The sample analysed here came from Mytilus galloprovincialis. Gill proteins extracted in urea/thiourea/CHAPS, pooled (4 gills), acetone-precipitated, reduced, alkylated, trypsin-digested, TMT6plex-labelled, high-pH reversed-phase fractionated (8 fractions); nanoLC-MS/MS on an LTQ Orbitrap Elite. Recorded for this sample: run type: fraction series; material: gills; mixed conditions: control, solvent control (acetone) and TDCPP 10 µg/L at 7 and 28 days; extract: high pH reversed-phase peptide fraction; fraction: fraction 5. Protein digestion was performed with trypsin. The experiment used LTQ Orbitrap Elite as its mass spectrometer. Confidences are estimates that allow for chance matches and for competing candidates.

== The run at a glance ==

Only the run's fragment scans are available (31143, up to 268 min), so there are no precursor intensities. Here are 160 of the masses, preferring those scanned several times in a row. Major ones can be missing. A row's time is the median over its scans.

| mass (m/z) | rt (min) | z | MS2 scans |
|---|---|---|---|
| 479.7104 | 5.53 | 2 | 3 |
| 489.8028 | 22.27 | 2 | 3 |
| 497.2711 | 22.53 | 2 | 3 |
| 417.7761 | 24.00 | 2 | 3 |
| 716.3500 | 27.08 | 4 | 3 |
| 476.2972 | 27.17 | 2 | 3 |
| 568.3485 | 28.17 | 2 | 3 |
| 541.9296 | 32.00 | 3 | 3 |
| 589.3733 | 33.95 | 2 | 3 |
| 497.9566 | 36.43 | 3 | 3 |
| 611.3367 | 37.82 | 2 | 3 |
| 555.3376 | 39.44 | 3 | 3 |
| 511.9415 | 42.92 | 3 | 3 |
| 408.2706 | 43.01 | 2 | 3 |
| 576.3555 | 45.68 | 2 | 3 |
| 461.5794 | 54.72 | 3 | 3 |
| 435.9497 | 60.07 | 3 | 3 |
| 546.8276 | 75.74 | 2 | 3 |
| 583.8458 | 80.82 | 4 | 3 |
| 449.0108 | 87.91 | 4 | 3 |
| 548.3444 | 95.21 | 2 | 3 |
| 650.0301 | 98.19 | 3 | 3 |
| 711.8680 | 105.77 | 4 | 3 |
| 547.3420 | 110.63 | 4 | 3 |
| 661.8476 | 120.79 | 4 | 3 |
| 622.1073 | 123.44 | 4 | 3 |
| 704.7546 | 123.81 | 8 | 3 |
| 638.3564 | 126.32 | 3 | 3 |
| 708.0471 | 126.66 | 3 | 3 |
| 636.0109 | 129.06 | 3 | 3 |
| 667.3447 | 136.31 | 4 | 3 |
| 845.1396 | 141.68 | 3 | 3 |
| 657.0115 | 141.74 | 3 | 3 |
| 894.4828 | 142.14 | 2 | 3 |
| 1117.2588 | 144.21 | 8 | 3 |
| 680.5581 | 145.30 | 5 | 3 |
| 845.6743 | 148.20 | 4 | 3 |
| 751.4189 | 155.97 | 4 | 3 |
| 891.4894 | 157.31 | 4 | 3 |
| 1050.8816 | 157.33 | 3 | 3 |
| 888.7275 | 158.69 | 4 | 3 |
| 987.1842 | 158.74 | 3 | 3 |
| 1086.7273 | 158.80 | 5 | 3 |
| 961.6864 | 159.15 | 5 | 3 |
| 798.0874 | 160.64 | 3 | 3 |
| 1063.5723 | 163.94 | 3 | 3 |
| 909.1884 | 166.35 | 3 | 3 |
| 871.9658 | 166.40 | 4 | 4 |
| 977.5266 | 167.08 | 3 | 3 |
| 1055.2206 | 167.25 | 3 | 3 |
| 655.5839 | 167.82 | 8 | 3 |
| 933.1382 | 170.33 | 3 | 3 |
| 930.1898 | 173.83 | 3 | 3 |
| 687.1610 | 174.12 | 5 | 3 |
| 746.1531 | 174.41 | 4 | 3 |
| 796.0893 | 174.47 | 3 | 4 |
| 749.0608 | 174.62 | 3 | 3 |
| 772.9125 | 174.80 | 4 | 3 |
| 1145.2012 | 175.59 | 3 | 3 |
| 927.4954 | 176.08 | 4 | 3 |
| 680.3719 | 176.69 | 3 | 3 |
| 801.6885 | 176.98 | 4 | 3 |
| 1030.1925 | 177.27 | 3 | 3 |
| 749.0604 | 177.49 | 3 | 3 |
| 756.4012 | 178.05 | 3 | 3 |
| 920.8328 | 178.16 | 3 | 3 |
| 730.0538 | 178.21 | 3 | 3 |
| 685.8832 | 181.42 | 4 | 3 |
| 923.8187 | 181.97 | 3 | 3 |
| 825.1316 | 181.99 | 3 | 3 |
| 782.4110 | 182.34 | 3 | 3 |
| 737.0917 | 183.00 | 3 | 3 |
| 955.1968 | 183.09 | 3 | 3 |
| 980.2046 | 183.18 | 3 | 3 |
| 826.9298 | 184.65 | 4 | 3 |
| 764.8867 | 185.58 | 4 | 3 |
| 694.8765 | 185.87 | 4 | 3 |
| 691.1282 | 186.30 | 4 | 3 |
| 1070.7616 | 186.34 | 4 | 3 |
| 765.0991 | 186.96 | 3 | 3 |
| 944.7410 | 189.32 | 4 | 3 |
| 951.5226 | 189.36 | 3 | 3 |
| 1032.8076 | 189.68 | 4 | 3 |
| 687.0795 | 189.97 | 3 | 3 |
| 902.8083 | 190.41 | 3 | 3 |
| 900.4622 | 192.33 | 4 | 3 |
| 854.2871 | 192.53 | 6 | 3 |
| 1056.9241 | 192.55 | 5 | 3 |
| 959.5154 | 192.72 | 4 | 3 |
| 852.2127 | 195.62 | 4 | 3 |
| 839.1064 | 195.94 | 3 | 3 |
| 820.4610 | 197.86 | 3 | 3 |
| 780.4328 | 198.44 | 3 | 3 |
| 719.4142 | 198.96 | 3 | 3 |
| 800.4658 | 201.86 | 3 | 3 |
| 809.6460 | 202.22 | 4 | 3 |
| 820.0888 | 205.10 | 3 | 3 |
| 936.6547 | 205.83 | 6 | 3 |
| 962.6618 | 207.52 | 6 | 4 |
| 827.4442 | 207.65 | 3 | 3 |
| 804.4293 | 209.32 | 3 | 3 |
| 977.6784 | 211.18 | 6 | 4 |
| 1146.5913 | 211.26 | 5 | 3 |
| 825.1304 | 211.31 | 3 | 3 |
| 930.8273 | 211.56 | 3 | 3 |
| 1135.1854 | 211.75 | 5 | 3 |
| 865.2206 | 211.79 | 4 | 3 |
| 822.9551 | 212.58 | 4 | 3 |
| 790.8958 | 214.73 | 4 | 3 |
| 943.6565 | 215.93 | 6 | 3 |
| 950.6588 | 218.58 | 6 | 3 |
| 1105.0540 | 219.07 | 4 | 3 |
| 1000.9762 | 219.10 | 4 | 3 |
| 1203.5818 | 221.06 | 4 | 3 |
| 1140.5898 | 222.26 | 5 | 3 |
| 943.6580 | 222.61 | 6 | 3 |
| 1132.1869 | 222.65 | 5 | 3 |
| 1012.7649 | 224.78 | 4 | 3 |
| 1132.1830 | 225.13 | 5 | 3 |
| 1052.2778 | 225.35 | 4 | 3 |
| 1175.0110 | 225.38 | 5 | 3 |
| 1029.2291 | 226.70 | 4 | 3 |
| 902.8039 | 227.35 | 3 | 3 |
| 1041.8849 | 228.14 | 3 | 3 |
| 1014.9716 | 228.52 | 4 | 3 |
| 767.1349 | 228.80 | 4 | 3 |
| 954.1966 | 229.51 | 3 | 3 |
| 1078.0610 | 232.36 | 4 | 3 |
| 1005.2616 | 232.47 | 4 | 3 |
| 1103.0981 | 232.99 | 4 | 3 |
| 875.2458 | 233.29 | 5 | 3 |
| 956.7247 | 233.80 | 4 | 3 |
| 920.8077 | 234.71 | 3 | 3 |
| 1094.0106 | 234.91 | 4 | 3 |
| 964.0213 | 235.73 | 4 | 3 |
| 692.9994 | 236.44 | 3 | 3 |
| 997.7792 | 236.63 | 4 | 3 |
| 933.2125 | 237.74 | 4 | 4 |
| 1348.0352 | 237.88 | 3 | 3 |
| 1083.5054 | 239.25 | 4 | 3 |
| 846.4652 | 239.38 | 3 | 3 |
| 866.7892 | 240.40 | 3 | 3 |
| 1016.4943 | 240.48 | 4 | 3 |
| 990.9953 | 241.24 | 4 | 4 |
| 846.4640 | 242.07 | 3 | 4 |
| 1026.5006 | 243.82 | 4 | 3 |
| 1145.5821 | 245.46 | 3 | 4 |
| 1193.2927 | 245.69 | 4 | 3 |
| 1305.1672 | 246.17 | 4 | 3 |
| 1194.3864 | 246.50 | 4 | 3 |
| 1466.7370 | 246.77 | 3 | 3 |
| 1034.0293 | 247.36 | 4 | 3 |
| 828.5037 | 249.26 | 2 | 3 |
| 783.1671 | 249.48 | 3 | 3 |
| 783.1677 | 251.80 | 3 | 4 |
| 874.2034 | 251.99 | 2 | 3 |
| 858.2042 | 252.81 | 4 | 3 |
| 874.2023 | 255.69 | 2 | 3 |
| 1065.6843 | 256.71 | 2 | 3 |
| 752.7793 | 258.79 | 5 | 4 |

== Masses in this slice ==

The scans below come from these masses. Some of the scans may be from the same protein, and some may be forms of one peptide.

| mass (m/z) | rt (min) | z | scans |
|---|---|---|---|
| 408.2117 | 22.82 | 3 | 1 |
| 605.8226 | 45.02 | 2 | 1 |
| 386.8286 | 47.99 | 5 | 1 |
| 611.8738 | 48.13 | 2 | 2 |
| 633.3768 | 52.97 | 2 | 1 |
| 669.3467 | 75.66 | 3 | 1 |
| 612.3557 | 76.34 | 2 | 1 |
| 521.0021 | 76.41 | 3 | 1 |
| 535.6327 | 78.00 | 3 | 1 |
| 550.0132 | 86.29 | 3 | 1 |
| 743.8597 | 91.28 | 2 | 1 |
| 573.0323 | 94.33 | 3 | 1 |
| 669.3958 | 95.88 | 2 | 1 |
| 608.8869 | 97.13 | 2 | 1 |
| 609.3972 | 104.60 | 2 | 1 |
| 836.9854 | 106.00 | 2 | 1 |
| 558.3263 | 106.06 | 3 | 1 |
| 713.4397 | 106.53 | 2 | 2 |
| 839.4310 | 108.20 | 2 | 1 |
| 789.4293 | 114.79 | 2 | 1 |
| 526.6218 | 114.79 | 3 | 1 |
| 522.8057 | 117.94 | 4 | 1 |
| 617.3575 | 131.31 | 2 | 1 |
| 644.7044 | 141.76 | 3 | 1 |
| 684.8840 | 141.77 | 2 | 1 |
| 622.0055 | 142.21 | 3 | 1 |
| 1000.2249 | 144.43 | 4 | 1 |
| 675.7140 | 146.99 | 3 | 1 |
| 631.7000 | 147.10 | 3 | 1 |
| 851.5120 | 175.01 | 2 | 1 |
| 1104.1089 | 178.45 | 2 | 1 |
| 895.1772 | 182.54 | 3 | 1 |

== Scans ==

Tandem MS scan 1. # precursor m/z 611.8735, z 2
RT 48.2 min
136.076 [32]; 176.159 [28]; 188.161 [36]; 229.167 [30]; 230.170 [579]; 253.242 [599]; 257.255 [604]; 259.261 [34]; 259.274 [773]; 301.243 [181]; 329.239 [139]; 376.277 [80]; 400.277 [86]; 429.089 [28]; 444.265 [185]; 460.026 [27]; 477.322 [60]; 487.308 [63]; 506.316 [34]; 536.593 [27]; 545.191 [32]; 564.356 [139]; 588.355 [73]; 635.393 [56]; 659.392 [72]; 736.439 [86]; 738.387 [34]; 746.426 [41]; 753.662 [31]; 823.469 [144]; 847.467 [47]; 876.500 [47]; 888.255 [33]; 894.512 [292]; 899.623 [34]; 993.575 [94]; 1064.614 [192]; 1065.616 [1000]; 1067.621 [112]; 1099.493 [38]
Matches:
1) (+229.16)-VASTASTK(+229.16) - 99%
Protein: Afadin (MGAL_10B002397, A0A8B6FJB1)
Labelled peaks:
whole tag: 230.170
a1: 301.243
b1: 329.239
y1: 376.277
b2: 400.277
y2: 477.322
b3: 487.308
y3: 564.356
b4: 588.355
y4: 635.393
b5: 659.392
y5: 736.439
b6: 746.426
y6: 823.469
b7: 847.467
y7-H2O: 876.500
y7: 894.512

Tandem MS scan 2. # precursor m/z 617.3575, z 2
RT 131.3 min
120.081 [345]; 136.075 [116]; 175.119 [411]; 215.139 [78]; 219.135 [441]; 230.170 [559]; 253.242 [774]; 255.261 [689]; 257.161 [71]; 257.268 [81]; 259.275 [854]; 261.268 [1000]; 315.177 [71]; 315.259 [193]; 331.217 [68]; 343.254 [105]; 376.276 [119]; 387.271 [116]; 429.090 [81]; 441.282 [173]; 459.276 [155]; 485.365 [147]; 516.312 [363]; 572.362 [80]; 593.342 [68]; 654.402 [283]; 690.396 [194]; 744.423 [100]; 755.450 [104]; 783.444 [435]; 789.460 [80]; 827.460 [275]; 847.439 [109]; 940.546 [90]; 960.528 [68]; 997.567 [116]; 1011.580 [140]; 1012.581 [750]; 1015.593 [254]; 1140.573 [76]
Matches:
1) (+229.16)-LM(+15.99)IDEIVR - 99%
Protein: Meiosis-specific nuclear structural protein 1 (MGAL_10B002829, A0A8B6FQY4)
Labelled peaks:
y1: 175.119
whole tag: 230.170
y2-NH3: 257.161
a1: 315.259
b1: 343.254
y3: 387.271
y4: 516.312
b4-CH4SO: 654.402
y6: 744.423
b5-CH4SO: 783.444
y7-CH4SO: 827.460
b5: 847.439
b6: 960.528

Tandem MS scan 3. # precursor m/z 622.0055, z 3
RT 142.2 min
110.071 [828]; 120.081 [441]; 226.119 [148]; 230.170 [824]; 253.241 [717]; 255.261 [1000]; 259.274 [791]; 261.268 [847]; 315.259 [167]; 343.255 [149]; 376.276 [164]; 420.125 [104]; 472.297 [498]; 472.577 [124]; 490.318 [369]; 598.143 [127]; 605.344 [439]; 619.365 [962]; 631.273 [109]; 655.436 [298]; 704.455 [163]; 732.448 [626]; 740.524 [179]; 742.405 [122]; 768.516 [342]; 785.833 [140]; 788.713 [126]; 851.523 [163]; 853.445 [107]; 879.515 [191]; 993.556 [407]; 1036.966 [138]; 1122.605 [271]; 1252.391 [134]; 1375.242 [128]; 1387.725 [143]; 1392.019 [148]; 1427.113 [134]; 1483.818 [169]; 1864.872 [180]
Matches:
1) (+229.16)-IEFLFNEHDNK(+229.16) - 99%
Protein: Collagen, type VI, alpha (MGAL_10B046108, A0A8B6EL31)
Labelled peaks:
Imm-H: 110.071
Imm-F: 120.081
whole tag: 230.170
a1: 315.259
b1: 343.255
y1: 376.276
b2: 472.297
y2: 490.318
y3: 605.344
b3: 619.365
a4: 704.455
b4: 732.448
y4: 742.405
a5: 851.523
y5-H2O: 853.445
b5: 879.515
b6: 993.556
b7: 1122.605

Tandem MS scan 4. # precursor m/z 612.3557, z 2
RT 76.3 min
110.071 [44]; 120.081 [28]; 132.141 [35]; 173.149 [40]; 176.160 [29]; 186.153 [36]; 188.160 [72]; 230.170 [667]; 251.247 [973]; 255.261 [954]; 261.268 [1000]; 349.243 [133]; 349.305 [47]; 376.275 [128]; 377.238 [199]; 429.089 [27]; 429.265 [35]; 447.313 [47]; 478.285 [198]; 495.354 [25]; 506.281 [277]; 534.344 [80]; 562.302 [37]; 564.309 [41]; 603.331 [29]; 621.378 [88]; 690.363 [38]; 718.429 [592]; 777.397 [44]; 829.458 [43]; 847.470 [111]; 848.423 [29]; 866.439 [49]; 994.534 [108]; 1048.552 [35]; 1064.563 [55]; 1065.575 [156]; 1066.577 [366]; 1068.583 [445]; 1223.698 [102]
Matches:
1) (+229.16)-FEPSSAK(+229.16) - 99%
Protein: Uncharacterized protein (MGAL_10B026103, A0A8B6G582)
Labelled peaks:
Imm-F: 120.081
whole tag: 230.170
a1: 349.243
y1: 376.275
b1: 377.238
y2: 447.313
a2: 478.285
b2: 506.281
y3: 534.344
b3: 603.331
y4: 621.378
b4: 690.363
y5: 718.429
b5: 777.397
y6-H2O: 829.458
y6: 847.470
precursor: 1223.698

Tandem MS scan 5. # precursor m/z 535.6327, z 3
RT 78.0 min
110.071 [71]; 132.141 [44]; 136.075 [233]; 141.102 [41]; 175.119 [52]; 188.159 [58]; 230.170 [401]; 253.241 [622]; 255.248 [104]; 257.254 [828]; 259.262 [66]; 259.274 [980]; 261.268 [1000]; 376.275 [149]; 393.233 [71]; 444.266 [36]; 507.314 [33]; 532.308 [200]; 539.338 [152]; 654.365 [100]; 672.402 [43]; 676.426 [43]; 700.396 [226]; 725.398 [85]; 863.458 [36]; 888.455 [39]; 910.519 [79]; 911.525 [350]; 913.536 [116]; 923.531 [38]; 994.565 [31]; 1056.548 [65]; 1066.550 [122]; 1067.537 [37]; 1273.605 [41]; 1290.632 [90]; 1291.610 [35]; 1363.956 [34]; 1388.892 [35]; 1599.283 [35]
Matches:
1) (+229.16)-YRPAYADYK(+229.16) - 99%
Protein: Sperm-associated antigen 1 (MGAL_10B075671, A0A8B6DFC3)
Labelled peaks:
Imm-Y: 136.075
whole tag: 230.170
y1: 376.275
b1: 393.233
b2-NH3: 532.308
y2: 539.338
y3: 654.365
b4-NH3: 700.396
y4: 725.398
b5-NH3: 863.458
y7: 1056.548
b7: 1066.550

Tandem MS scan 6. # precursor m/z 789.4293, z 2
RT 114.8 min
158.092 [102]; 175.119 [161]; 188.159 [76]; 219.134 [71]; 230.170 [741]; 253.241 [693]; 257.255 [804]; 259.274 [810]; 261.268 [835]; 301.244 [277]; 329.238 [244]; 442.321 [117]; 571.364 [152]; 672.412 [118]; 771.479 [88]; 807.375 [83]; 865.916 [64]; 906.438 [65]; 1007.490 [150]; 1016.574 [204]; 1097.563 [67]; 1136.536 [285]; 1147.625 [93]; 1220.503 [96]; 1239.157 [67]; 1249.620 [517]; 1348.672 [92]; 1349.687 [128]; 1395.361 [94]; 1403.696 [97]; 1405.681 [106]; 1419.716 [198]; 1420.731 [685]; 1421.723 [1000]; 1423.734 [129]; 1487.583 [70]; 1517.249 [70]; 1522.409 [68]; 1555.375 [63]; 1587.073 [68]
Matches:
1) (+229.16)-VIETVTSGMQQR - 99%
Protein: Coactosin-like protein (MGAL_10B065648, A0A8B6FSW2)
Labelled peaks:
y1-NH3: 158.092
y1: 175.119
whole tag: 230.170
a1: 301.244
b1: 329.238
b2: 442.321
b3: 571.364
b4: 672.412
b5: 771.479
y7: 807.375
y8: 906.438
y9: 1007.490
b8: 1016.574
y10: 1136.536
b9: 1147.625
y11: 1249.620

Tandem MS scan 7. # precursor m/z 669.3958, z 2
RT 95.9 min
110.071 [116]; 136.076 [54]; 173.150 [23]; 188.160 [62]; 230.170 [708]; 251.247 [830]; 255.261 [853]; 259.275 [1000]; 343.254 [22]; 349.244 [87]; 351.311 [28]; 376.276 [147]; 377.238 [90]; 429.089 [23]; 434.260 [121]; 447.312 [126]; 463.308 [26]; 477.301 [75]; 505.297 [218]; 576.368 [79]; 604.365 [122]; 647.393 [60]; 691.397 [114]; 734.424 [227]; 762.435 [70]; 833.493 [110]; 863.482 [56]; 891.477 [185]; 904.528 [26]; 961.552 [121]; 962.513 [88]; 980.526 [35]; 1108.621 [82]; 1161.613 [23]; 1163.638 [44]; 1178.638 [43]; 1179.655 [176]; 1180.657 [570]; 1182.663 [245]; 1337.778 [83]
Matches:
1) (+229.16)-FGAVSAEAK(+229.16) - 99%
Protein: SAP domain-containing ribonucleoprotein (MGAL_10B071149, A0A8B6HJ30)
Labelled peaks:
whole tag: 230.170
a1: 349.244
y1: 376.276
b1: 377.238
b2: 434.260
y2: 447.312
a3: 477.301
b3: 505.297
a4: 576.368
b4: 604.365
y4: 647.393
b5: 691.397
y5: 734.424
b6: 762.435
y6: 833.493
a7: 863.482
b7: 891.477
y7: 904.528
y8: 961.552
b8: 962.513
precursor: 1337.778

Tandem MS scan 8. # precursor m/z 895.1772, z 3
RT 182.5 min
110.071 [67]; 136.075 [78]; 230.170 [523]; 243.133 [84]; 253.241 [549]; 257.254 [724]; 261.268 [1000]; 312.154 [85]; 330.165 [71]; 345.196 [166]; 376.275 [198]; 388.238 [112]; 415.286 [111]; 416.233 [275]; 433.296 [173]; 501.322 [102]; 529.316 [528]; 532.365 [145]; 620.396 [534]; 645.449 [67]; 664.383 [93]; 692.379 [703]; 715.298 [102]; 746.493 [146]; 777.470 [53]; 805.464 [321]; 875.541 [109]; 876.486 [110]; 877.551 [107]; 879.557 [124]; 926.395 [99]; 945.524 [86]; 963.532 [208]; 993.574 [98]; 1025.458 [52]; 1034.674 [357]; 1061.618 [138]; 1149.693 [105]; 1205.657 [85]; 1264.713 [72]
Matches:
1) (+229.16)-DALYIASLETLDN(+0.98)GK(+229.16)PFK(+229.16) - 99%
Protein: Omega-crystallin (MGAL_10B023521, A0A8B6GKQ4)
Labelled peaks:
Imm-Y: 136.075
whole tag: 230.170
internal LE: 243.133
internal SLE-H2O: 312.154
internal SLE: 330.165
b1: 345.196
y1: 376.275
a2: 388.238
internal GK(+229.16): 415.286
b2: 416.233
a3: 501.322
b3: 529.316
y3: 620.396
a4: 664.383
b4: 692.379
a5: 777.470
b5: 805.464
b7-H2O: 945.524
b7: 963.532
y5: 1034.674
y6: 1149.693
b9: 1205.657

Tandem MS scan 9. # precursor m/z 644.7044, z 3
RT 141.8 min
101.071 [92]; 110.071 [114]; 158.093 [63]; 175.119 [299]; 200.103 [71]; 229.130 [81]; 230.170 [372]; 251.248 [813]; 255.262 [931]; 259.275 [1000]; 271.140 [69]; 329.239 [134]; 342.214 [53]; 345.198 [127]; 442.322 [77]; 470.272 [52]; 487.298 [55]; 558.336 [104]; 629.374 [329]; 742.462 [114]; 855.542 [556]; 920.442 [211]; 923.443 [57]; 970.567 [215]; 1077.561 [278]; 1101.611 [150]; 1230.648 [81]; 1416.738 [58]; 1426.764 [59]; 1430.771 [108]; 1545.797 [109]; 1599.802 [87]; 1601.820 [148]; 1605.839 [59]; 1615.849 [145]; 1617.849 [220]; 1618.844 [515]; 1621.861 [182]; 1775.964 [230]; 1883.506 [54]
Matches:
1) (+229.16)-DK(+229.16)EMDLLAAQLAR - 99%
Protein: Coiled-coil domain-containing protein 39 (MGAL_10B087466, A0A8B6DXB5)
Labelled peaks:
Imm-Q: 101.071
y1-NH3: 158.093
y1: 175.119
y2-NH3: 229.130
whole tag: 230.170
internal AAQ: 271.140
y3-NH3: 342.214
b1: 345.198
y4-NH3: 470.272
y4: 487.298
y5: 558.336
y6: 629.374
y7: 742.462
y8: 855.542
y9: 970.567
b5: 1077.561
y10: 1101.611
y11: 1230.648

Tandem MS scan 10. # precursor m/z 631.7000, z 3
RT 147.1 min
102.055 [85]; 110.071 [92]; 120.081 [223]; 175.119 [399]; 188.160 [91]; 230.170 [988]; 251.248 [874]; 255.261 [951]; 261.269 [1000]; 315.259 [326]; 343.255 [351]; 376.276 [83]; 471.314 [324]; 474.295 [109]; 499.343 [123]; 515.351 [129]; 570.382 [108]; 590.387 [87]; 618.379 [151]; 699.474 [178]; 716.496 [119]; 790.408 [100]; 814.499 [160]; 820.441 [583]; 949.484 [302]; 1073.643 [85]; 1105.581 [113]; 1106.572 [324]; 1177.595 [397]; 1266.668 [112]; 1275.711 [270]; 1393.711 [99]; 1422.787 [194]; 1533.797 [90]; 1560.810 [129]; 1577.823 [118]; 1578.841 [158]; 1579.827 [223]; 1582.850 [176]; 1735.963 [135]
Matches:
1) (+229.16)-IQFSDELDALK(+229.16)R - 99%
Protein: Coiled-coil domain-containing protein 39 (MGAL_10B087466, A0A8B6DXB5)
Labelled peaks:
Imm-E: 102.055
Imm-F: 120.081
y1: 175.119
whole tag: 230.170
a1: 315.259
b1: 343.255
b2: 471.314
y2-NH3: 515.351
a3: 590.387
b3: 618.379
y4-NH3: 699.474
y4: 716.496
y5-NH3: 814.499
b5: 820.441
b6: 949.484
y7: 1073.643
b8: 1177.595
y9: 1275.711
y10: 1422.787

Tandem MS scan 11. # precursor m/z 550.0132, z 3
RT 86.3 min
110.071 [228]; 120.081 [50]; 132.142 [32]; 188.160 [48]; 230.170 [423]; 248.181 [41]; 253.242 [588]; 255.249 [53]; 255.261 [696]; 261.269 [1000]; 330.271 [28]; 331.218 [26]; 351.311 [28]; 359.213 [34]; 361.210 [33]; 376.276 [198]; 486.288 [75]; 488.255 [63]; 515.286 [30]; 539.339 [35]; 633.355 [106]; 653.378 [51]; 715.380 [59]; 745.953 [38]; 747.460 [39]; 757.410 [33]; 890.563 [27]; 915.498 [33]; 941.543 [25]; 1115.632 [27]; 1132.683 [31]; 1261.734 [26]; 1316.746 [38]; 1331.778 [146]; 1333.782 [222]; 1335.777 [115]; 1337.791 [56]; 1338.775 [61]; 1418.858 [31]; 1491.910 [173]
Matches:
1) (+229.16)-EELNSLK(+229.16)K(+229.16) - 90%
Protein: Sperm-associated antigen 1 (MGAL_10B075671, A0A8B6DFC3)
Labelled peaks:
whole tag: 230.170
a1: 331.218
b1: 359.213
y1: 376.276
b2: 488.255
b4: 715.380
b6: 915.498

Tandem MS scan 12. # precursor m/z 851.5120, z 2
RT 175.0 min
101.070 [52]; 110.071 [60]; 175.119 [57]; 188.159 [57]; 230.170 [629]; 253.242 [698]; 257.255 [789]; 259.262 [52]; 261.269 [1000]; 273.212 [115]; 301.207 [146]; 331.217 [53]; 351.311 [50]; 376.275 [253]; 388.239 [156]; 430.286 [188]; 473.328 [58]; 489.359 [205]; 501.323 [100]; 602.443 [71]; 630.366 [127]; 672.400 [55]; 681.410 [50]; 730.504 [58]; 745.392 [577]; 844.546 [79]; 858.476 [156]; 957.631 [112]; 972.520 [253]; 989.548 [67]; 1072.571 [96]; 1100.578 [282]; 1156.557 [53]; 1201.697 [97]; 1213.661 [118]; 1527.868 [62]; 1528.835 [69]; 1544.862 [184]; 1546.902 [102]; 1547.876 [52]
Matches:
1) (+229.16)-ASLEDLNQLLK(+229.16) - 99%
Protein: Sperm-associated antigen 1 (MGAL_10B075671, A0A8B6DFC3)
Labelled peaks:
Imm-Q: 101.070
whole tag: 230.170
a1: 273.212
b1: 301.207
y1: 376.275
b2: 388.239
a3: 473.328
y2: 489.359
b3: 501.323
y3: 602.443
b4: 630.366
y4: 730.504
b5: 745.392
y5: 844.546
b6: 858.476
y6: 957.631
b7: 972.520
b8: 1100.578
y8: 1201.697
b9: 1213.661

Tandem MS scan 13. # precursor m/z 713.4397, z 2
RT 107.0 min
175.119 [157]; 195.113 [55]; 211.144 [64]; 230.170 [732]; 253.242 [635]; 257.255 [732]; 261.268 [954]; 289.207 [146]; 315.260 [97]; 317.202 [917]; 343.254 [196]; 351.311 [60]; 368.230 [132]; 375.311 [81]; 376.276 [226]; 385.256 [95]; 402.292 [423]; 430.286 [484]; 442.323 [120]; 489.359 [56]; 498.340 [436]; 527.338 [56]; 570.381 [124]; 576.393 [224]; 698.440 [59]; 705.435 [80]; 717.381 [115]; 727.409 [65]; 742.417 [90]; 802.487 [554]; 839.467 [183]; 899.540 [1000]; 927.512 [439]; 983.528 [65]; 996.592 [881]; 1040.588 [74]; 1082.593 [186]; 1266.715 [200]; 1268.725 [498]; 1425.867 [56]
Matches:
1) (+229.16)-SIPPPESLK(+229.16) - 99%
Protein: E1 ubiquitin-activating enzyme (MGAL_10B049942, A0A8B6GA99)
Labelled peaks:
internal PP: 195.113
internal IP: 211.144
whole tag: 230.170
a1: 289.207
b1: 317.202
y1: 376.276
a2: 402.292
b2: 430.286
y2: 489.359
b3: 527.338
y3: 576.393
y4: 705.435
y5: 802.487
y6: 899.540
y7: 996.592
precursor: 1425.867

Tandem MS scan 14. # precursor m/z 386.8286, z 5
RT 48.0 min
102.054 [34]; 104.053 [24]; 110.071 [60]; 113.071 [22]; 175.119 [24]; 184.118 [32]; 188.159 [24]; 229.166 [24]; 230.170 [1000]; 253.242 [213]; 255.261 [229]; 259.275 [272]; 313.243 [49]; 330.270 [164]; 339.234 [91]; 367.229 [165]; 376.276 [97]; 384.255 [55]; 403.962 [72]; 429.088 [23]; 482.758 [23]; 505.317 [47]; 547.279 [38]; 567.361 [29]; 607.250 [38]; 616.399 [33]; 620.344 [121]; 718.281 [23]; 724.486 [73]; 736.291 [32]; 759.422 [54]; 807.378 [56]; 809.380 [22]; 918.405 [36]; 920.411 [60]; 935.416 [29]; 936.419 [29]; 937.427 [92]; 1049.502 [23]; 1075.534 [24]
Matches:
1) (+229.16)-HK(+229.16)LEGMRDEK(+229.16) - 99%
Protein: Meiosis-specific nuclear structural protein 1 (MGAL_10B002829, A0A8B6FQY4)
Labelled peaks:
Imm-E: 102.054
Imm-M: 104.053
Imm-H: 110.071
b1^2: 184.118
whole tag: 230.170
a1: 339.234
b1: 367.229
y1: 376.276
y6^2: 482.758
y2: 505.317
y7^2: 547.279
y3: 620.344
b2: 724.486
y4-NH3: 759.422
y7-H2O: 1075.534

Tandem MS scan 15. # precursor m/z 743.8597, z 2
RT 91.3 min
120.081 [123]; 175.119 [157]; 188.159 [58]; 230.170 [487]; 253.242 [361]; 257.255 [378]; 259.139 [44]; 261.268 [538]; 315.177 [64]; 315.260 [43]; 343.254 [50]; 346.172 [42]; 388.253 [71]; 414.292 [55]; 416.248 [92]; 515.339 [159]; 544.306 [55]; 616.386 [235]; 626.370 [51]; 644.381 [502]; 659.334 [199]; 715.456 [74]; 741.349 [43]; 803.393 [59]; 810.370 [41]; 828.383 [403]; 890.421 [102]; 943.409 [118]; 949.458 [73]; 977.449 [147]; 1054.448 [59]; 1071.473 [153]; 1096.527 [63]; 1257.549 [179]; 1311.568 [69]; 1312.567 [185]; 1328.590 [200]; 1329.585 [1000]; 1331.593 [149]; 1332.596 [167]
Matches:
1) (+229.16)-WQDSGSSFSTR - 99%
Protein: Speriolin C-terminal domain-containing protein (MGAL_10B009954, A0A8B6BFZ5)
Labelled peaks:
Imm-F: 120.081
y1: 175.119
whole tag: 230.170
y2-NH3: 259.139
y3-NH3: 346.172
a1: 388.253
b1: 416.248
b2: 544.306
b3: 659.334
y7: 741.349
b5: 803.393
y8-H2O: 810.370
y8: 828.383
b6: 890.421
y9: 943.409
a7: 949.458
b7: 977.449
y10-NH3: 1054.448
y10: 1071.473

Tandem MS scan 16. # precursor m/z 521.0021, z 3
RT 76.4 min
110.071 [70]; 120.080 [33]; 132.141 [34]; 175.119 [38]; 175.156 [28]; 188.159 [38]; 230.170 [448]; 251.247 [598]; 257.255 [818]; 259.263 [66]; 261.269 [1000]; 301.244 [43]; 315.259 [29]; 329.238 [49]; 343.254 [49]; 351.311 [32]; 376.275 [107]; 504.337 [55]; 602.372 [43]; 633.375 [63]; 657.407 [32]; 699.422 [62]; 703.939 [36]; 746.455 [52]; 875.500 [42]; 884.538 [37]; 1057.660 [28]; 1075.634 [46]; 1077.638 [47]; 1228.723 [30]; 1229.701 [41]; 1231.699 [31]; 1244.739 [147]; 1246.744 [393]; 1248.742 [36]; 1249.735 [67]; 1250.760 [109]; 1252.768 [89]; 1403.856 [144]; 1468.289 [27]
Matches:
1) (+229.16)-VK(+229.16)ELEQK(+229.16) - 90%
Protein: Uncharacterized protein (MGAL_10B032757, A0A8B6C7T7)
Labelled peaks:
whole tag: 230.170
a1: 301.244
b1: 329.238
y1: 376.275
y2: 504.337
y3: 633.375
y4: 746.455
y5: 875.500
b5: 1057.660

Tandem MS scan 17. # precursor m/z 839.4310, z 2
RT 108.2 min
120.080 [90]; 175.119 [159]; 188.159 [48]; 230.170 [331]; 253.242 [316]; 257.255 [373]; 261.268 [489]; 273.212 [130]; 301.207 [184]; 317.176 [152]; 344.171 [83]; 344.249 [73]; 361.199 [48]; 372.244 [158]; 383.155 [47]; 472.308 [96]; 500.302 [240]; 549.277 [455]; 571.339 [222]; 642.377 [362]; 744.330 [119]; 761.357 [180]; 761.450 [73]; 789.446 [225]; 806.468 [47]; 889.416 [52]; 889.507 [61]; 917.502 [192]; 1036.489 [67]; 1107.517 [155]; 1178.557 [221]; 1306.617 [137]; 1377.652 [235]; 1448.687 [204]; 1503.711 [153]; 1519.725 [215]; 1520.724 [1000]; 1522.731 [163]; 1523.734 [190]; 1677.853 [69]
Matches:
1) (+229.16)-AAQAAFQPDSTWR - 99%
Protein: Omega-crystallin (MGAL_10B023521, A0A8B6GKQ4)
Labelled peaks:
Imm-F: 120.080
y1: 175.119
whole tag: 230.170
a1: 273.212
b1: 301.207
y2-NH3: 344.171
a2: 344.249
y2: 361.199
b2: 372.244
a3: 472.308
b3: 500.302
y4: 549.277
b4: 571.339
b5: 642.377
y6-NH3: 744.330
y6: 761.357
a6: 761.450
b6: 789.446
y7: 889.416
a7: 889.507
b7: 917.502
y8: 1036.489
y9: 1107.517
y10: 1178.557
y11: 1306.617
y12: 1377.652
precursor: 1677.853

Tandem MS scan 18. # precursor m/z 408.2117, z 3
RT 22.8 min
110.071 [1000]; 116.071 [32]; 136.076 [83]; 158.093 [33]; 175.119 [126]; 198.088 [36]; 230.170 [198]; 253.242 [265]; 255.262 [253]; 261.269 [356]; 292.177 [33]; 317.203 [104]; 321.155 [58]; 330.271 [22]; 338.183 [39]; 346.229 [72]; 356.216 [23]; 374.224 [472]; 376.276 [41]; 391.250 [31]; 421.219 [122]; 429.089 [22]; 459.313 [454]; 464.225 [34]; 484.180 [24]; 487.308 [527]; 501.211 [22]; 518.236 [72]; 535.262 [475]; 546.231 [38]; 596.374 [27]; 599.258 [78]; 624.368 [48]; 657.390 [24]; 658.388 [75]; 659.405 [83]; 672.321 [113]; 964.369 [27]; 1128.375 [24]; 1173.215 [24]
Matches:
1) (+229.16)-SGIHNM(+15.99)YR - 99%
Protein: 60S ribosomal protein L18a (MGAL_10B061238, A0A8B6F3Z0)
Labelled peaks:
Imm-H: 110.071
Imm-Y: 136.076
y1-NH3: 158.093
y1: 175.119
whole tag: 230.170
b1: 317.203
y2-NH3: 321.155
y2: 338.183
a2: 346.229
b2-H2O: 356.216
b2: 374.224
y3-CH4SO: 421.219
a3: 459.313
b3: 487.308
y4-CH4SO: 535.262
a4: 596.374
y4: 599.258
b4: 624.368
y5-CH4SO: 672.321

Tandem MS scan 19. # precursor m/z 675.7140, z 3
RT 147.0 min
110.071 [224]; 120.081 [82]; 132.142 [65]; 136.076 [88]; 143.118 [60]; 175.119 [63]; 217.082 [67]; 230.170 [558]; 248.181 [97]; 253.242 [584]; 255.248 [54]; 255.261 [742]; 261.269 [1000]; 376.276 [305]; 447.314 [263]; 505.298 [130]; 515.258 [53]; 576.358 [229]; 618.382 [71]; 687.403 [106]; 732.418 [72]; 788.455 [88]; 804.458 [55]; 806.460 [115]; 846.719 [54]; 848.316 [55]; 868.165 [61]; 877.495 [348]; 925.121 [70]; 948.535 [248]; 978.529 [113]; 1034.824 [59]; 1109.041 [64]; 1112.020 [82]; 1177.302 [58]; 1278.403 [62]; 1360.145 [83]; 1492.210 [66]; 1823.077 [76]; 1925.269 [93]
Matches:
1) (+229.16)-FGAISTAAVSSEVEAK(+229.16) - 99%
Protein: SAP domain-containing ribonucleoprotein (MGAL_10B071149, A0A8B6HJ30)
Labelled peaks:
Imm-F: 120.081
whole tag: 230.170
y1: 376.276
y2: 447.314
b3: 505.298
y3: 576.358
b4: 618.382
b5-H2O: 687.403
b6-H2O: 788.455
y5: 804.458
b6: 806.460
b7: 877.495
b8: 948.535
y7: 978.529

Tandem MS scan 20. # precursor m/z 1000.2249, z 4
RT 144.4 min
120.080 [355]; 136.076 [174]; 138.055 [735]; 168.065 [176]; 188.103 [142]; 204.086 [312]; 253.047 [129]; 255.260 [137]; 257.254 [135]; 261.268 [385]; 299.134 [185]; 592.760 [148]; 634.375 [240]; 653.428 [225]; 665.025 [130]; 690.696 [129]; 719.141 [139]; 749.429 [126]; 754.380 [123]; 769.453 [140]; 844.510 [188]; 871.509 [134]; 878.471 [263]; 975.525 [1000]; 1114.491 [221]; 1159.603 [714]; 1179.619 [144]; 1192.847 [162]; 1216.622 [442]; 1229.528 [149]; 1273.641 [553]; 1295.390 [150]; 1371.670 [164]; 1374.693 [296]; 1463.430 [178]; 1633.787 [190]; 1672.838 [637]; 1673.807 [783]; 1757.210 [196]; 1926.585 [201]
Matches:
1) (+229.16)-RGPIGP(+15.99)SGPP(+15.99)GYC(+57.02)EFC(+57.02)NFAP(+15.99)GQTGGP(+15.99)APEYIQLGR - 20%
2) (+229.16)-RGPIGPSGP(+15.99)P(+15.99)GYC(+57.02)EFC(+57.02)NFAP(+15.99)GQTGGP(+15.99)APEYIQLGR - 15%
The fragments leave the site open.
Protein: Collagen, type IX, alpha (MGAL_10B012587, A0A8B6GDL1), if the peptide is right
Labelled peaks, assuming the first:
Imm-F: 120.080
Imm-Y: 136.076
internal P(+15.99)GQ: 299.134
b4: 653.428
y6: 749.429
y7: 878.471
y8: 975.525
y10: 1159.603
y11: 1216.622
y12: 1273.641
y13: 1374.693
y16: 1672.838

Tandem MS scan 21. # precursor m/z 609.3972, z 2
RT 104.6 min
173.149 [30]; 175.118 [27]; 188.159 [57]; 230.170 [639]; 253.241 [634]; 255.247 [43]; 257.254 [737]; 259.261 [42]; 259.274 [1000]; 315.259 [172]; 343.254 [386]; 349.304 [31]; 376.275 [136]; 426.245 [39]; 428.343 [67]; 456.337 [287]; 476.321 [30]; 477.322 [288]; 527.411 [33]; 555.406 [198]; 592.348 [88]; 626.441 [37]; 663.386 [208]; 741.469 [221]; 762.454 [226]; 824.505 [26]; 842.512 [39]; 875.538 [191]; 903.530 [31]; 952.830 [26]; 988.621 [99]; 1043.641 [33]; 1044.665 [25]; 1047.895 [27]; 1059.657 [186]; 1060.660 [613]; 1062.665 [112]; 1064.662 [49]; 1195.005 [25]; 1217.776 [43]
Matches:
1) (+229.16)-LIVADTK(+229.16) - 95%
Protein: E1 ubiquitin-activating enzyme (MGAL_10B049942, A0A8B6GA99)
Labelled peaks:
whole tag: 230.170
a1: 315.259
b1: 343.254
y1: 376.275
a2: 428.343
b2: 456.337
y2: 477.322
a3: 527.411
b3: 555.406
y3: 592.348
b4: 626.441
y4: 663.386
b5: 741.469
y5: 762.454
b6-H2O: 824.505
b6: 842.512
y6: 875.538

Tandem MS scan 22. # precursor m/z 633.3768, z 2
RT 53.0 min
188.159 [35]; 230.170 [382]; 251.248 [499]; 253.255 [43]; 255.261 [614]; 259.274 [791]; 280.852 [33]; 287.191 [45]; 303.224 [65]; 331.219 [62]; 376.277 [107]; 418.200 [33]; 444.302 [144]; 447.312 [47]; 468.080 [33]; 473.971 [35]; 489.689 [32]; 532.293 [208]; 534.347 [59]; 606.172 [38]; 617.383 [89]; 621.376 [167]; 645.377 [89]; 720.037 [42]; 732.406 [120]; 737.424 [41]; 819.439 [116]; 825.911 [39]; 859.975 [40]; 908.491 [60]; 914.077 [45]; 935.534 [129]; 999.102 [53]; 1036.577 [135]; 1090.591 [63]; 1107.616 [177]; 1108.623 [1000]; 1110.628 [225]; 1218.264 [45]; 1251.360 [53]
Matches:
1) (+229.16)-TSNISSAK(+229.16) - 99%
Protein: SAP domain-containing ribonucleoprotein (MGAL_10B071149, A0A8B6HJ30)
Labelled peaks:
whole tag: 230.170
a1: 303.224
b1: 331.219
y1: 376.277
y2: 447.312
b3: 532.293
y3: 534.347
a4: 617.383
y4: 621.376
b4: 645.377
b5: 732.406
b6: 819.439
y7: 935.534

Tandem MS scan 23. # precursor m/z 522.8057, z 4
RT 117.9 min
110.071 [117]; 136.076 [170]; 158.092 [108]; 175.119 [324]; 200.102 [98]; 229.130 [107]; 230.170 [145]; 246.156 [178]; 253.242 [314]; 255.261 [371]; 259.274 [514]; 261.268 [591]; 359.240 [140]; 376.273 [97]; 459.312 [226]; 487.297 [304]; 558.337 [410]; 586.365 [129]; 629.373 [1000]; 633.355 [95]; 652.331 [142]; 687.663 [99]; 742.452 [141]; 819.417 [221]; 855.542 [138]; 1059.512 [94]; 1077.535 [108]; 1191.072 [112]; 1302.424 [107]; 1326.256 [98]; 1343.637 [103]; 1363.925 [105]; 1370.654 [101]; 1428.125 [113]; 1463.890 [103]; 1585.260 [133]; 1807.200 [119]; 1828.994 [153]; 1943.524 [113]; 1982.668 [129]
Relative to scan 9, the neutral mass is about 156.10 Da heavier. Recurring here: that scan's y1, y4, y5, y6, y7 and y8.
Matches:
1) (+229.16)-RDK(+229.16)EMDLLAAQLAR - 99%
Protein: Coiled-coil domain-containing protein 39 (MGAL_10B087466, A0A8B6DXB5)
Labelled peaks:
y1-NH3: 158.092
y1: 175.119
y2-NH3: 229.130
whole tag: 230.170
y2: 246.156
y3: 359.240
y4: 487.297
y5: 558.337
y6: 629.373
y7: 742.452
y8: 855.542

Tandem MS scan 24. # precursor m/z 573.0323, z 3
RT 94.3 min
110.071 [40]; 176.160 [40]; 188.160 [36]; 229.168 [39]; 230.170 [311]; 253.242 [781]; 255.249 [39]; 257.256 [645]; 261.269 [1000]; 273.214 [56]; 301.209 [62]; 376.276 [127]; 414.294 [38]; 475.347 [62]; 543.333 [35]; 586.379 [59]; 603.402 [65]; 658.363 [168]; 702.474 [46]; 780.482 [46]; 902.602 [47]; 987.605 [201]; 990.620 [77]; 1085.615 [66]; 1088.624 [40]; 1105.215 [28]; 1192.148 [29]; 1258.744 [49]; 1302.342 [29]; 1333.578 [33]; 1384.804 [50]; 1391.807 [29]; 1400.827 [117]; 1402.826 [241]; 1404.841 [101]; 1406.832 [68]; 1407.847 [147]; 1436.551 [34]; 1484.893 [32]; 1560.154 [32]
Matches:
1) (+229.16)-ALEDK(+229.16)VQVK(+229.16) - 90%
Protein: Coiled-coil domain-containing protein 39 (MGAL_10B087466, A0A8B6DXB5)
Labelled peaks:
whole tag: 230.170
a1: 273.214
b1: 301.209
y1: 376.276
b2: 414.294
y2: 475.347
b3: 543.333
y3-NH3: 586.379
y3: 603.402
b4: 658.363
y4: 702.474

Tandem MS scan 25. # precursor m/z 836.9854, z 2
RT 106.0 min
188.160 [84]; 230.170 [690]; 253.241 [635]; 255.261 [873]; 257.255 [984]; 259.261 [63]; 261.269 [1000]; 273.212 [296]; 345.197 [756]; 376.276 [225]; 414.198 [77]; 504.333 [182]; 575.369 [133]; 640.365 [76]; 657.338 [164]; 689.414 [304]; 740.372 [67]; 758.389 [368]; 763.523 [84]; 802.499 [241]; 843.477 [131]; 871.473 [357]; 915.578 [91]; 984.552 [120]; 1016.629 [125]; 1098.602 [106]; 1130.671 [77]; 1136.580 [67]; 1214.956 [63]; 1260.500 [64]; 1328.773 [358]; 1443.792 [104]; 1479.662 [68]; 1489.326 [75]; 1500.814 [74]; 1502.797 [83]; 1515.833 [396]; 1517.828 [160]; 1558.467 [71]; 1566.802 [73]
Matches:
1) (+229.16)-DPTNTLINAQK(+229.16) - 99%
Protein: Collagen, type VI, alpha (MGAL_10B046108, A0A8B6EL31)
Labelled peaks:
whole tag: 230.170
b1: 345.197
y1: 376.276
internal PTNT: 414.198
y2: 504.333
y3: 575.369
internal PTNTLI: 640.365
b4: 657.338
y4: 689.414
b5-H2O: 740.372
b5: 758.389
y5: 802.499
a6: 843.477
b6: 871.473
y6: 915.578
b7: 984.552
y7: 1016.629
b8: 1098.602
y8: 1130.671
y10: 1328.773

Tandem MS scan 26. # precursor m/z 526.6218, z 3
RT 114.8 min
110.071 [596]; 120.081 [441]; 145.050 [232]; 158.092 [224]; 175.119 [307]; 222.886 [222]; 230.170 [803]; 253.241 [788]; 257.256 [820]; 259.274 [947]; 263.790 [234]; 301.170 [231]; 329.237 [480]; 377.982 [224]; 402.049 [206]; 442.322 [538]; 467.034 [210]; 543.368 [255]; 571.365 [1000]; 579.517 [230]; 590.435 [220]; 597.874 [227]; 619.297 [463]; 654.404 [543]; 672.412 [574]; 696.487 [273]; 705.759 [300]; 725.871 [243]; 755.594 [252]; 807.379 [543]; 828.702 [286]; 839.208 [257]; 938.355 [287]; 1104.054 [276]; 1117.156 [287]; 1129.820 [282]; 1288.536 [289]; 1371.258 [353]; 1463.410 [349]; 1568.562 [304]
The same neutral mass as scan 6, in a different charge state and at about the same time. The peaks in common include that scan's b1, b2, b3, b4, y1 and y7.
Matches:
1) (+229.16)-VIETVTSGMQQR - 99%
Protein: Coactosin-like protein (MGAL_10B065648, A0A8B6FSW2)
Labelled peaks:
y1-NH3: 158.092
y1: 175.119
whole tag: 230.170
b1: 329.237
b2: 442.322
a3: 543.368
b3: 571.365
y5: 619.297
b4-H2O: 654.404
b4: 672.412
y7: 807.379

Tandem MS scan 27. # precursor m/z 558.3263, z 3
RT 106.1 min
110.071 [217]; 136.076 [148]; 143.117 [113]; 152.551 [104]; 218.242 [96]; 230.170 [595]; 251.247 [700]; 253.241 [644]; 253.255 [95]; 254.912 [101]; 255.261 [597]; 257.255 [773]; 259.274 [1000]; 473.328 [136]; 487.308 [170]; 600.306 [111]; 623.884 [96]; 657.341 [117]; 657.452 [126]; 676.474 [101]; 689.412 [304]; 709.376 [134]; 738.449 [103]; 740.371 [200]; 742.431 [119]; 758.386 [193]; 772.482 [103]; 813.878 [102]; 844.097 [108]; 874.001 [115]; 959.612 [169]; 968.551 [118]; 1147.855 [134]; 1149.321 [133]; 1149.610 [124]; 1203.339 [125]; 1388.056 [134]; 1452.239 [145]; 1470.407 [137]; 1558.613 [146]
The same neutral mass as scan 25, at another charge and at about the same time. The peaks in common include scan 25's b4, b5 and y4.
Matches:
1) (+229.16)-DPTNTLINAQK(+229.16) - 90%
Protein: Collagen, type VI, alpha (MGAL_10B046108, A0A8B6EL31)
Labelled peaks:
whole tag: 230.170
y2-NH3: 487.308
b4: 657.341
y4: 689.412
b5-H2O: 740.371
b5: 758.386

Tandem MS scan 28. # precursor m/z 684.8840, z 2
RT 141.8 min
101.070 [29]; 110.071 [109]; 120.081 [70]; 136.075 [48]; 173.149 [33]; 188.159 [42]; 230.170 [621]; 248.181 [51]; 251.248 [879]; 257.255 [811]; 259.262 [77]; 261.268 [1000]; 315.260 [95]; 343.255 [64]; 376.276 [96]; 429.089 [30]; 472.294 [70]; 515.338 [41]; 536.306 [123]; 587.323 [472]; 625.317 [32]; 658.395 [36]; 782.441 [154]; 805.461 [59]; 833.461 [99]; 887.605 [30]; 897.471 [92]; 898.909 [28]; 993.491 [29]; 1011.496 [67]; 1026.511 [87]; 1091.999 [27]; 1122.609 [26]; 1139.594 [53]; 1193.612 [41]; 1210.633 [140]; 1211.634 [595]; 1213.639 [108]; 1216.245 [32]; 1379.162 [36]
Matches:
1) (+229.16)-LEDVFC(+57.02)K(+229.16) - 98%
Protein: Guanine nucleotide exchange factor VAV (MGAL_10B020369, A0A8B6GFJ4)
Labelled peaks:
Imm-F: 120.081
whole tag: 230.170
a1: 315.260
b1: 343.255
y1: 376.276
b2: 472.294
y2: 536.306
b3: 587.323
y4: 782.441
a5: 805.461
b5: 833.461
y5: 897.471
b6: 993.491
y6: 1026.511

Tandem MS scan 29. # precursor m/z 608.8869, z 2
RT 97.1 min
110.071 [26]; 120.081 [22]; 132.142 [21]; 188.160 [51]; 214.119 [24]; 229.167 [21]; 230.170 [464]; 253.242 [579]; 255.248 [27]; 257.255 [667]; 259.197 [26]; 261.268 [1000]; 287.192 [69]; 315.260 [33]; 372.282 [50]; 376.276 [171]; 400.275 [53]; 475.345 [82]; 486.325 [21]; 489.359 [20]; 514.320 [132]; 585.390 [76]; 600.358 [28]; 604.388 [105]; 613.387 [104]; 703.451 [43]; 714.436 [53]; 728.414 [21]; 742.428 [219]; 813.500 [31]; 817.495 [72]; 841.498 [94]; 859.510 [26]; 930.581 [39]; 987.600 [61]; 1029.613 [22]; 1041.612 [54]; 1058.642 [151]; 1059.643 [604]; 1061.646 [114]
Matches:
1) (+229.16)-GLNVEVK(+229.16) - 95%
Protein: Band 7 domain-containing protein (MGAL_10B070312, A0A8B6CV33)
Labelled peaks:
whole tag: 230.170
a1: 259.197
b1: 287.192
a2: 372.282
y1: 376.276
b2: 400.275
y2: 475.345
a3: 486.325
b3: 514.320
a4: 585.390
y3: 604.388
b4: 613.387
y4: 703.451
a5: 714.436
b5: 742.428
a6: 813.500
y5: 817.495
b6: 841.498
y6: 930.581

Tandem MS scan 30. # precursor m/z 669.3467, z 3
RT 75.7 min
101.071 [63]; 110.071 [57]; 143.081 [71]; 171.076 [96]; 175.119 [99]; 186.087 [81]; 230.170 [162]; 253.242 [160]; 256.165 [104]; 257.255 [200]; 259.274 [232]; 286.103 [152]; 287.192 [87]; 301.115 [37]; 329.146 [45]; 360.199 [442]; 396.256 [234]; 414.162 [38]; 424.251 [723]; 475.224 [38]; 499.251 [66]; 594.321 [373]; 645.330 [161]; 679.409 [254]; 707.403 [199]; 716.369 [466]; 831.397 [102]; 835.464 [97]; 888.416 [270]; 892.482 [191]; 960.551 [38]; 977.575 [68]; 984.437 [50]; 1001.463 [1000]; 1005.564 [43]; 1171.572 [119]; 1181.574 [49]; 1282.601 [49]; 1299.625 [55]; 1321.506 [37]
Matches:
1) (+229.16)-GHP(+15.99)GIQGLP(+15.99)GDAGLDGQR - 75%
Protein: Collagen, type IX, alpha (MGAL_10B012587, A0A8B6GDL1), if the peptide is right
Labelled peaks:
Imm-Q: 101.071
Imm-H: 110.071
internal P(+15.99)G-CO: 143.081
internal P(+15.99)G: 171.076
y1: 175.119
internal QG: 186.087
whole tag: 230.170
internal P(+15.99)GD: 286.103
b1: 287.192
internal DGQ: 301.115
y3: 360.199
a2: 396.256
internal P(+15.99)GDAG: 414.162
b2: 424.251
y4: 475.224
b4: 594.321
y6: 645.330
a5: 679.409
b5: 707.403
y7: 716.369
y8: 831.397
b6: 835.464
y9: 888.416
b7: 892.482
a8: 977.575
y10-NH3: 984.437
y10: 1001.463
b8: 1005.564
y12: 1171.572
y13-NH3: 1282.601
y13: 1299.625

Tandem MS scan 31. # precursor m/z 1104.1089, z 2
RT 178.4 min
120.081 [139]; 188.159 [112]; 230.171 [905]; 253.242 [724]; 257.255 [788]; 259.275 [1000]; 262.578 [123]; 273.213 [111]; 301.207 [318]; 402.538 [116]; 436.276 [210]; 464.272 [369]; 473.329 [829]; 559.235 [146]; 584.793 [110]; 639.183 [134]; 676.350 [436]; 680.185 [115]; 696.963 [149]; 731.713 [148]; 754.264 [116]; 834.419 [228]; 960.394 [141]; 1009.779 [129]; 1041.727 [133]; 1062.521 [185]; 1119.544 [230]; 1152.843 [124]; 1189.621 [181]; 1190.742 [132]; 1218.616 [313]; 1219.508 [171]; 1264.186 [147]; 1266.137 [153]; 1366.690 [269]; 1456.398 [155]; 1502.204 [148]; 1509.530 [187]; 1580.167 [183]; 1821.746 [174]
Matches:
1) (+229.16)-AYPDASLDGVFQQLPK(+229.16) - 99%
Protein: Cilia- and flagella-associated protein 61 N-terminal domain-containing protein (MGAL_10B091724, A0A8B6H434)
Labelled peaks:
Imm-F: 120.081
whole tag: 230.171
a1: 273.213
b1: 301.207
a2: 436.276
b2: 464.272
y2: 473.329
b4: 676.350
b6: 834.419
b8: 1062.521
b9: 1119.544
b10: 1218.616

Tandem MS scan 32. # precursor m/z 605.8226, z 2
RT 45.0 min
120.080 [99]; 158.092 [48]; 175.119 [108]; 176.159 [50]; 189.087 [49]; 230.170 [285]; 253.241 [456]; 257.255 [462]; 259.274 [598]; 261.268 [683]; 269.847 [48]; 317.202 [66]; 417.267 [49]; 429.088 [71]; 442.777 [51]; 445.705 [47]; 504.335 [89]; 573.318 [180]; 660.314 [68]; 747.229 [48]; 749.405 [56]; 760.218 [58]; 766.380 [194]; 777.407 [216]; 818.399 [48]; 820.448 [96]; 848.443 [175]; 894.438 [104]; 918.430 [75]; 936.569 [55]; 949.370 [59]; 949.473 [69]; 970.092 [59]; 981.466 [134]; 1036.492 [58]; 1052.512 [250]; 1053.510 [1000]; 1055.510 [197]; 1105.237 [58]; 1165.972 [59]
Matches:
1) (+229.16)-SQAGFGATSR - 99%
Protein: Guanine nucleotide exchange factor VAV (MGAL_10B020369, A0A8B6GFJ4)
Labelled peaks:
Imm-F: 120.080
y1-NH3: 158.092
y1: 175.119
whole tag: 230.170
b1: 317.202
a2: 417.267
b4: 573.318
y8: 766.380
b6: 777.407
a7: 820.448
b7: 848.443
y9: 894.438

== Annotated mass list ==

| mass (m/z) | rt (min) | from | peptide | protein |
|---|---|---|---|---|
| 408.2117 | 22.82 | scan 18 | (+229.16)-SGIHNM(+15.99)YR | 60S ribosomal protein L18a (A0A8B6F3Z0) |
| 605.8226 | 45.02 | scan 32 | (+229.16)-SQAGFGATSR | Guanine nucleotide exchange factor VAV (A0A8B6GFJ4) |
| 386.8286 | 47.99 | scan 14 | (+229.16)-HK(+229.16)LEGMRDEK(+229.16) | Meiosis-specific nuclear structural protein 1 (A0A8B6FQY4) |
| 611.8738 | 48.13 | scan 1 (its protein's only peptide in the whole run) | (+229.16)-VASTASTK(+229.16) | Afadin (A0A8B6FJB1) (rests on one peptide) |
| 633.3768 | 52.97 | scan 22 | (+229.16)-TSNISSAK(+229.16) | SAP domain-containing ribonucleoprotein (A0A8B6HJ30) |
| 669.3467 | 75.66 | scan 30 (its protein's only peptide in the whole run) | (+229.16)-GHP(+15.99)GIQGLP(+15.99)GDAGLDGQR (uncertain) | Collagen, type IX, alpha (A0A8B6GDL1), if the peptide is right (rests on one peptide) |
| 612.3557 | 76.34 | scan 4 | (+229.16)-FEPSSAK(+229.16) | Uncharacterized protein (A0A8B6G582) |
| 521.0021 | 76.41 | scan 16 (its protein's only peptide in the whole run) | (+229.16)-VK(+229.16)ELEQK(+229.16) | Uncharacterized protein (A0A8B6C7T7) (rests on one peptide) |
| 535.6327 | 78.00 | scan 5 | (+229.16)-YRPAYADYK(+229.16) | Sperm-associated antigen 1 (A0A8B6DFC3) |
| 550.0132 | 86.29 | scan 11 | (+229.16)-EELNSLK(+229.16)K(+229.16) | Sperm-associated antigen 1 (A0A8B6DFC3) |
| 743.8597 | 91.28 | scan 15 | (+229.16)-WQDSGSSFSTR | Speriolin C-terminal domain-containing protein (A0A8B6BFZ5) |
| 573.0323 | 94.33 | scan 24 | (+229.16)-ALEDK(+229.16)VQVK(+229.16) | Coiled-coil domain-containing protein 39 (A0A8B6DXB5) |
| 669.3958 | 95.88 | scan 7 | (+229.16)-FGAVSAEAK(+229.16) | SAP domain-containing ribonucleoprotein (A0A8B6HJ30) |
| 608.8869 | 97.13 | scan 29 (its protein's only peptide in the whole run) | (+229.16)-GLNVEVK(+229.16) | Band 7 domain-containing protein (A0A8B6CV33) (rests on one peptide) |
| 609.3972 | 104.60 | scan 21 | (+229.16)-LIVADTK(+229.16) | E1 ubiquitin-activating enzyme (A0A8B6GA99) |
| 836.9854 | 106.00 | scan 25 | (+229.16)-DPTNTLINAQK(+229.16) | Collagen, type VI, alpha (A0A8B6EL31) |
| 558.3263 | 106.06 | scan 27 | (+229.16)-DPTNTLINAQK(+229.16) | Collagen, type VI, alpha (A0A8B6EL31) |
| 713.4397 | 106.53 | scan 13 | (+229.16)-SIPPPESLK(+229.16) | E1 ubiquitin-activating enzyme (A0A8B6GA99) |
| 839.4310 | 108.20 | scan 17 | (+229.16)-AAQAAFQPDSTWR | Omega-crystallin (A0A8B6GKQ4) |
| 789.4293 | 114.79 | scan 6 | (+229.16)-VIETVTSGMQQR | Coactosin-like protein (A0A8B6FSW2) |
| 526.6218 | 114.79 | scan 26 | (+229.16)-VIETVTSGMQQR | Coactosin-like protein (A0A8B6FSW2) |
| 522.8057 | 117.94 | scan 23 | (+229.16)-RDK(+229.16)EMDLLAAQLAR | Coiled-coil domain-containing protein 39 (A0A8B6DXB5) |
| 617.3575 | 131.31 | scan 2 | (+229.16)-LM(+15.99)IDEIVR | Meiosis-specific nuclear structural protein 1 (A0A8B6FQY4) |
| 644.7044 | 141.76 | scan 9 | (+229.16)-DK(+229.16)EMDLLAAQLAR | Coiled-coil domain-containing protein 39 (A0A8B6DXB5) |
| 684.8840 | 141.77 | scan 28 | (+229.16)-LEDVFC(+57.02)K(+229.16) | Guanine nucleotide exchange factor VAV (A0A8B6GFJ4) |
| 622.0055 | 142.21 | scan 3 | (+229.16)-IEFLFNEHDNK(+229.16) | Collagen, type VI, alpha (A0A8B6EL31) |
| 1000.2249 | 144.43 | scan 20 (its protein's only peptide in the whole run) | (+229.16)-RGPIGP(+15.99)SGPP(+15.99)GYC(+57.02)EFC(+57.02)NFAP(+15.99)GQTGGP(+15.99)APEYIQLGR (only a guess) | Collagen, type IX, alpha (A0A8B6GDL1), if the peptide is right (rests on one peptide) |
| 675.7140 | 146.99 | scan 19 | (+229.16)-FGAISTAAVSSEVEAK(+229.16) | SAP domain-containing ribonucleoprotein (A0A8B6HJ30) |
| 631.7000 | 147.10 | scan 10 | (+229.16)-IQFSDELDALK(+229.16)R | Coiled-coil domain-containing protein 39 (A0A8B6DXB5) |
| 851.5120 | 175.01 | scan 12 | (+229.16)-ASLEDLNQLLK(+229.16) | Sperm-associated antigen 1 (A0A8B6DFC3) |
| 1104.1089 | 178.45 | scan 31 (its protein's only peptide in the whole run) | (+229.16)-AYPDASLDGVFQQLPK(+229.16) | Cilia- and flagella-associated protein 61 N-terminal domain-containing protein (A0A8B6H434) (rests on one peptide) |
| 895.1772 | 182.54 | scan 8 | (+229.16)-DALYIASLETLDN(+0.98)GK(+229.16)PFK(+229.16) | Omega-crystallin (A0A8B6GKQ4) |

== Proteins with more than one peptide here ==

- Scans 2 and 14: 2 peptides of Meiosis-specific nuclear structural protein 1 (MGAL_10B002829, A0A8B6FQY4). These scans cover residues 98-107 and 212-219 of its 537 residues.
- Scans 3, 25 and 27: 2 peptides of Collagen, type VI, alpha (MGAL_10B046108, A0A8B6EL31). These scans cover residues 501-511 and 764-774 of its 913 residues.
- Scans 5, 11 and 12: 3 peptides of Sperm-associated antigen 1 (MGAL_10B075671, A0A8B6DFC3). These scans cover residues 636-644, 832-842 and 863-870 of its 1111 residues.
- Scans 7, 19 and 22: 3 peptides of SAP domain-containing ribonucleoprotein (MGAL_10B071149, A0A8B6HJ30). These scans cover residues 121-129, 143-150 and 216-231 of its 242 residues.
- Scans 8 and 17: 2 peptides of Omega-crystallin (MGAL_10B023521, A0A8B6GKQ4). These scans cover residues 60-72 and 93-110 of its 540 residues.
- Scans 9, 10, 23 and 24: 4 peptides of Coiled-coil domain-containing protein 39 (MGAL_10B087466, A0A8B6DXB5). These scans cover residues 29-37, 240-253 and 308-319 of its 1282 residues.
- Scans 13 and 21: 2 peptides of E1 ubiquitin-activating enzyme (MGAL_10B049942, A0A8B6GA99). These scans cover residues 190-196 and 814-822 of its 1039 residues.
- Scans 28 and 32: 2 peptides of Guanine nucleotide exchange factor VAV (MGAL_10B020369, A0A8B6GFJ4). These scans cover residues 278-284 and 826-835 of its 899 residues.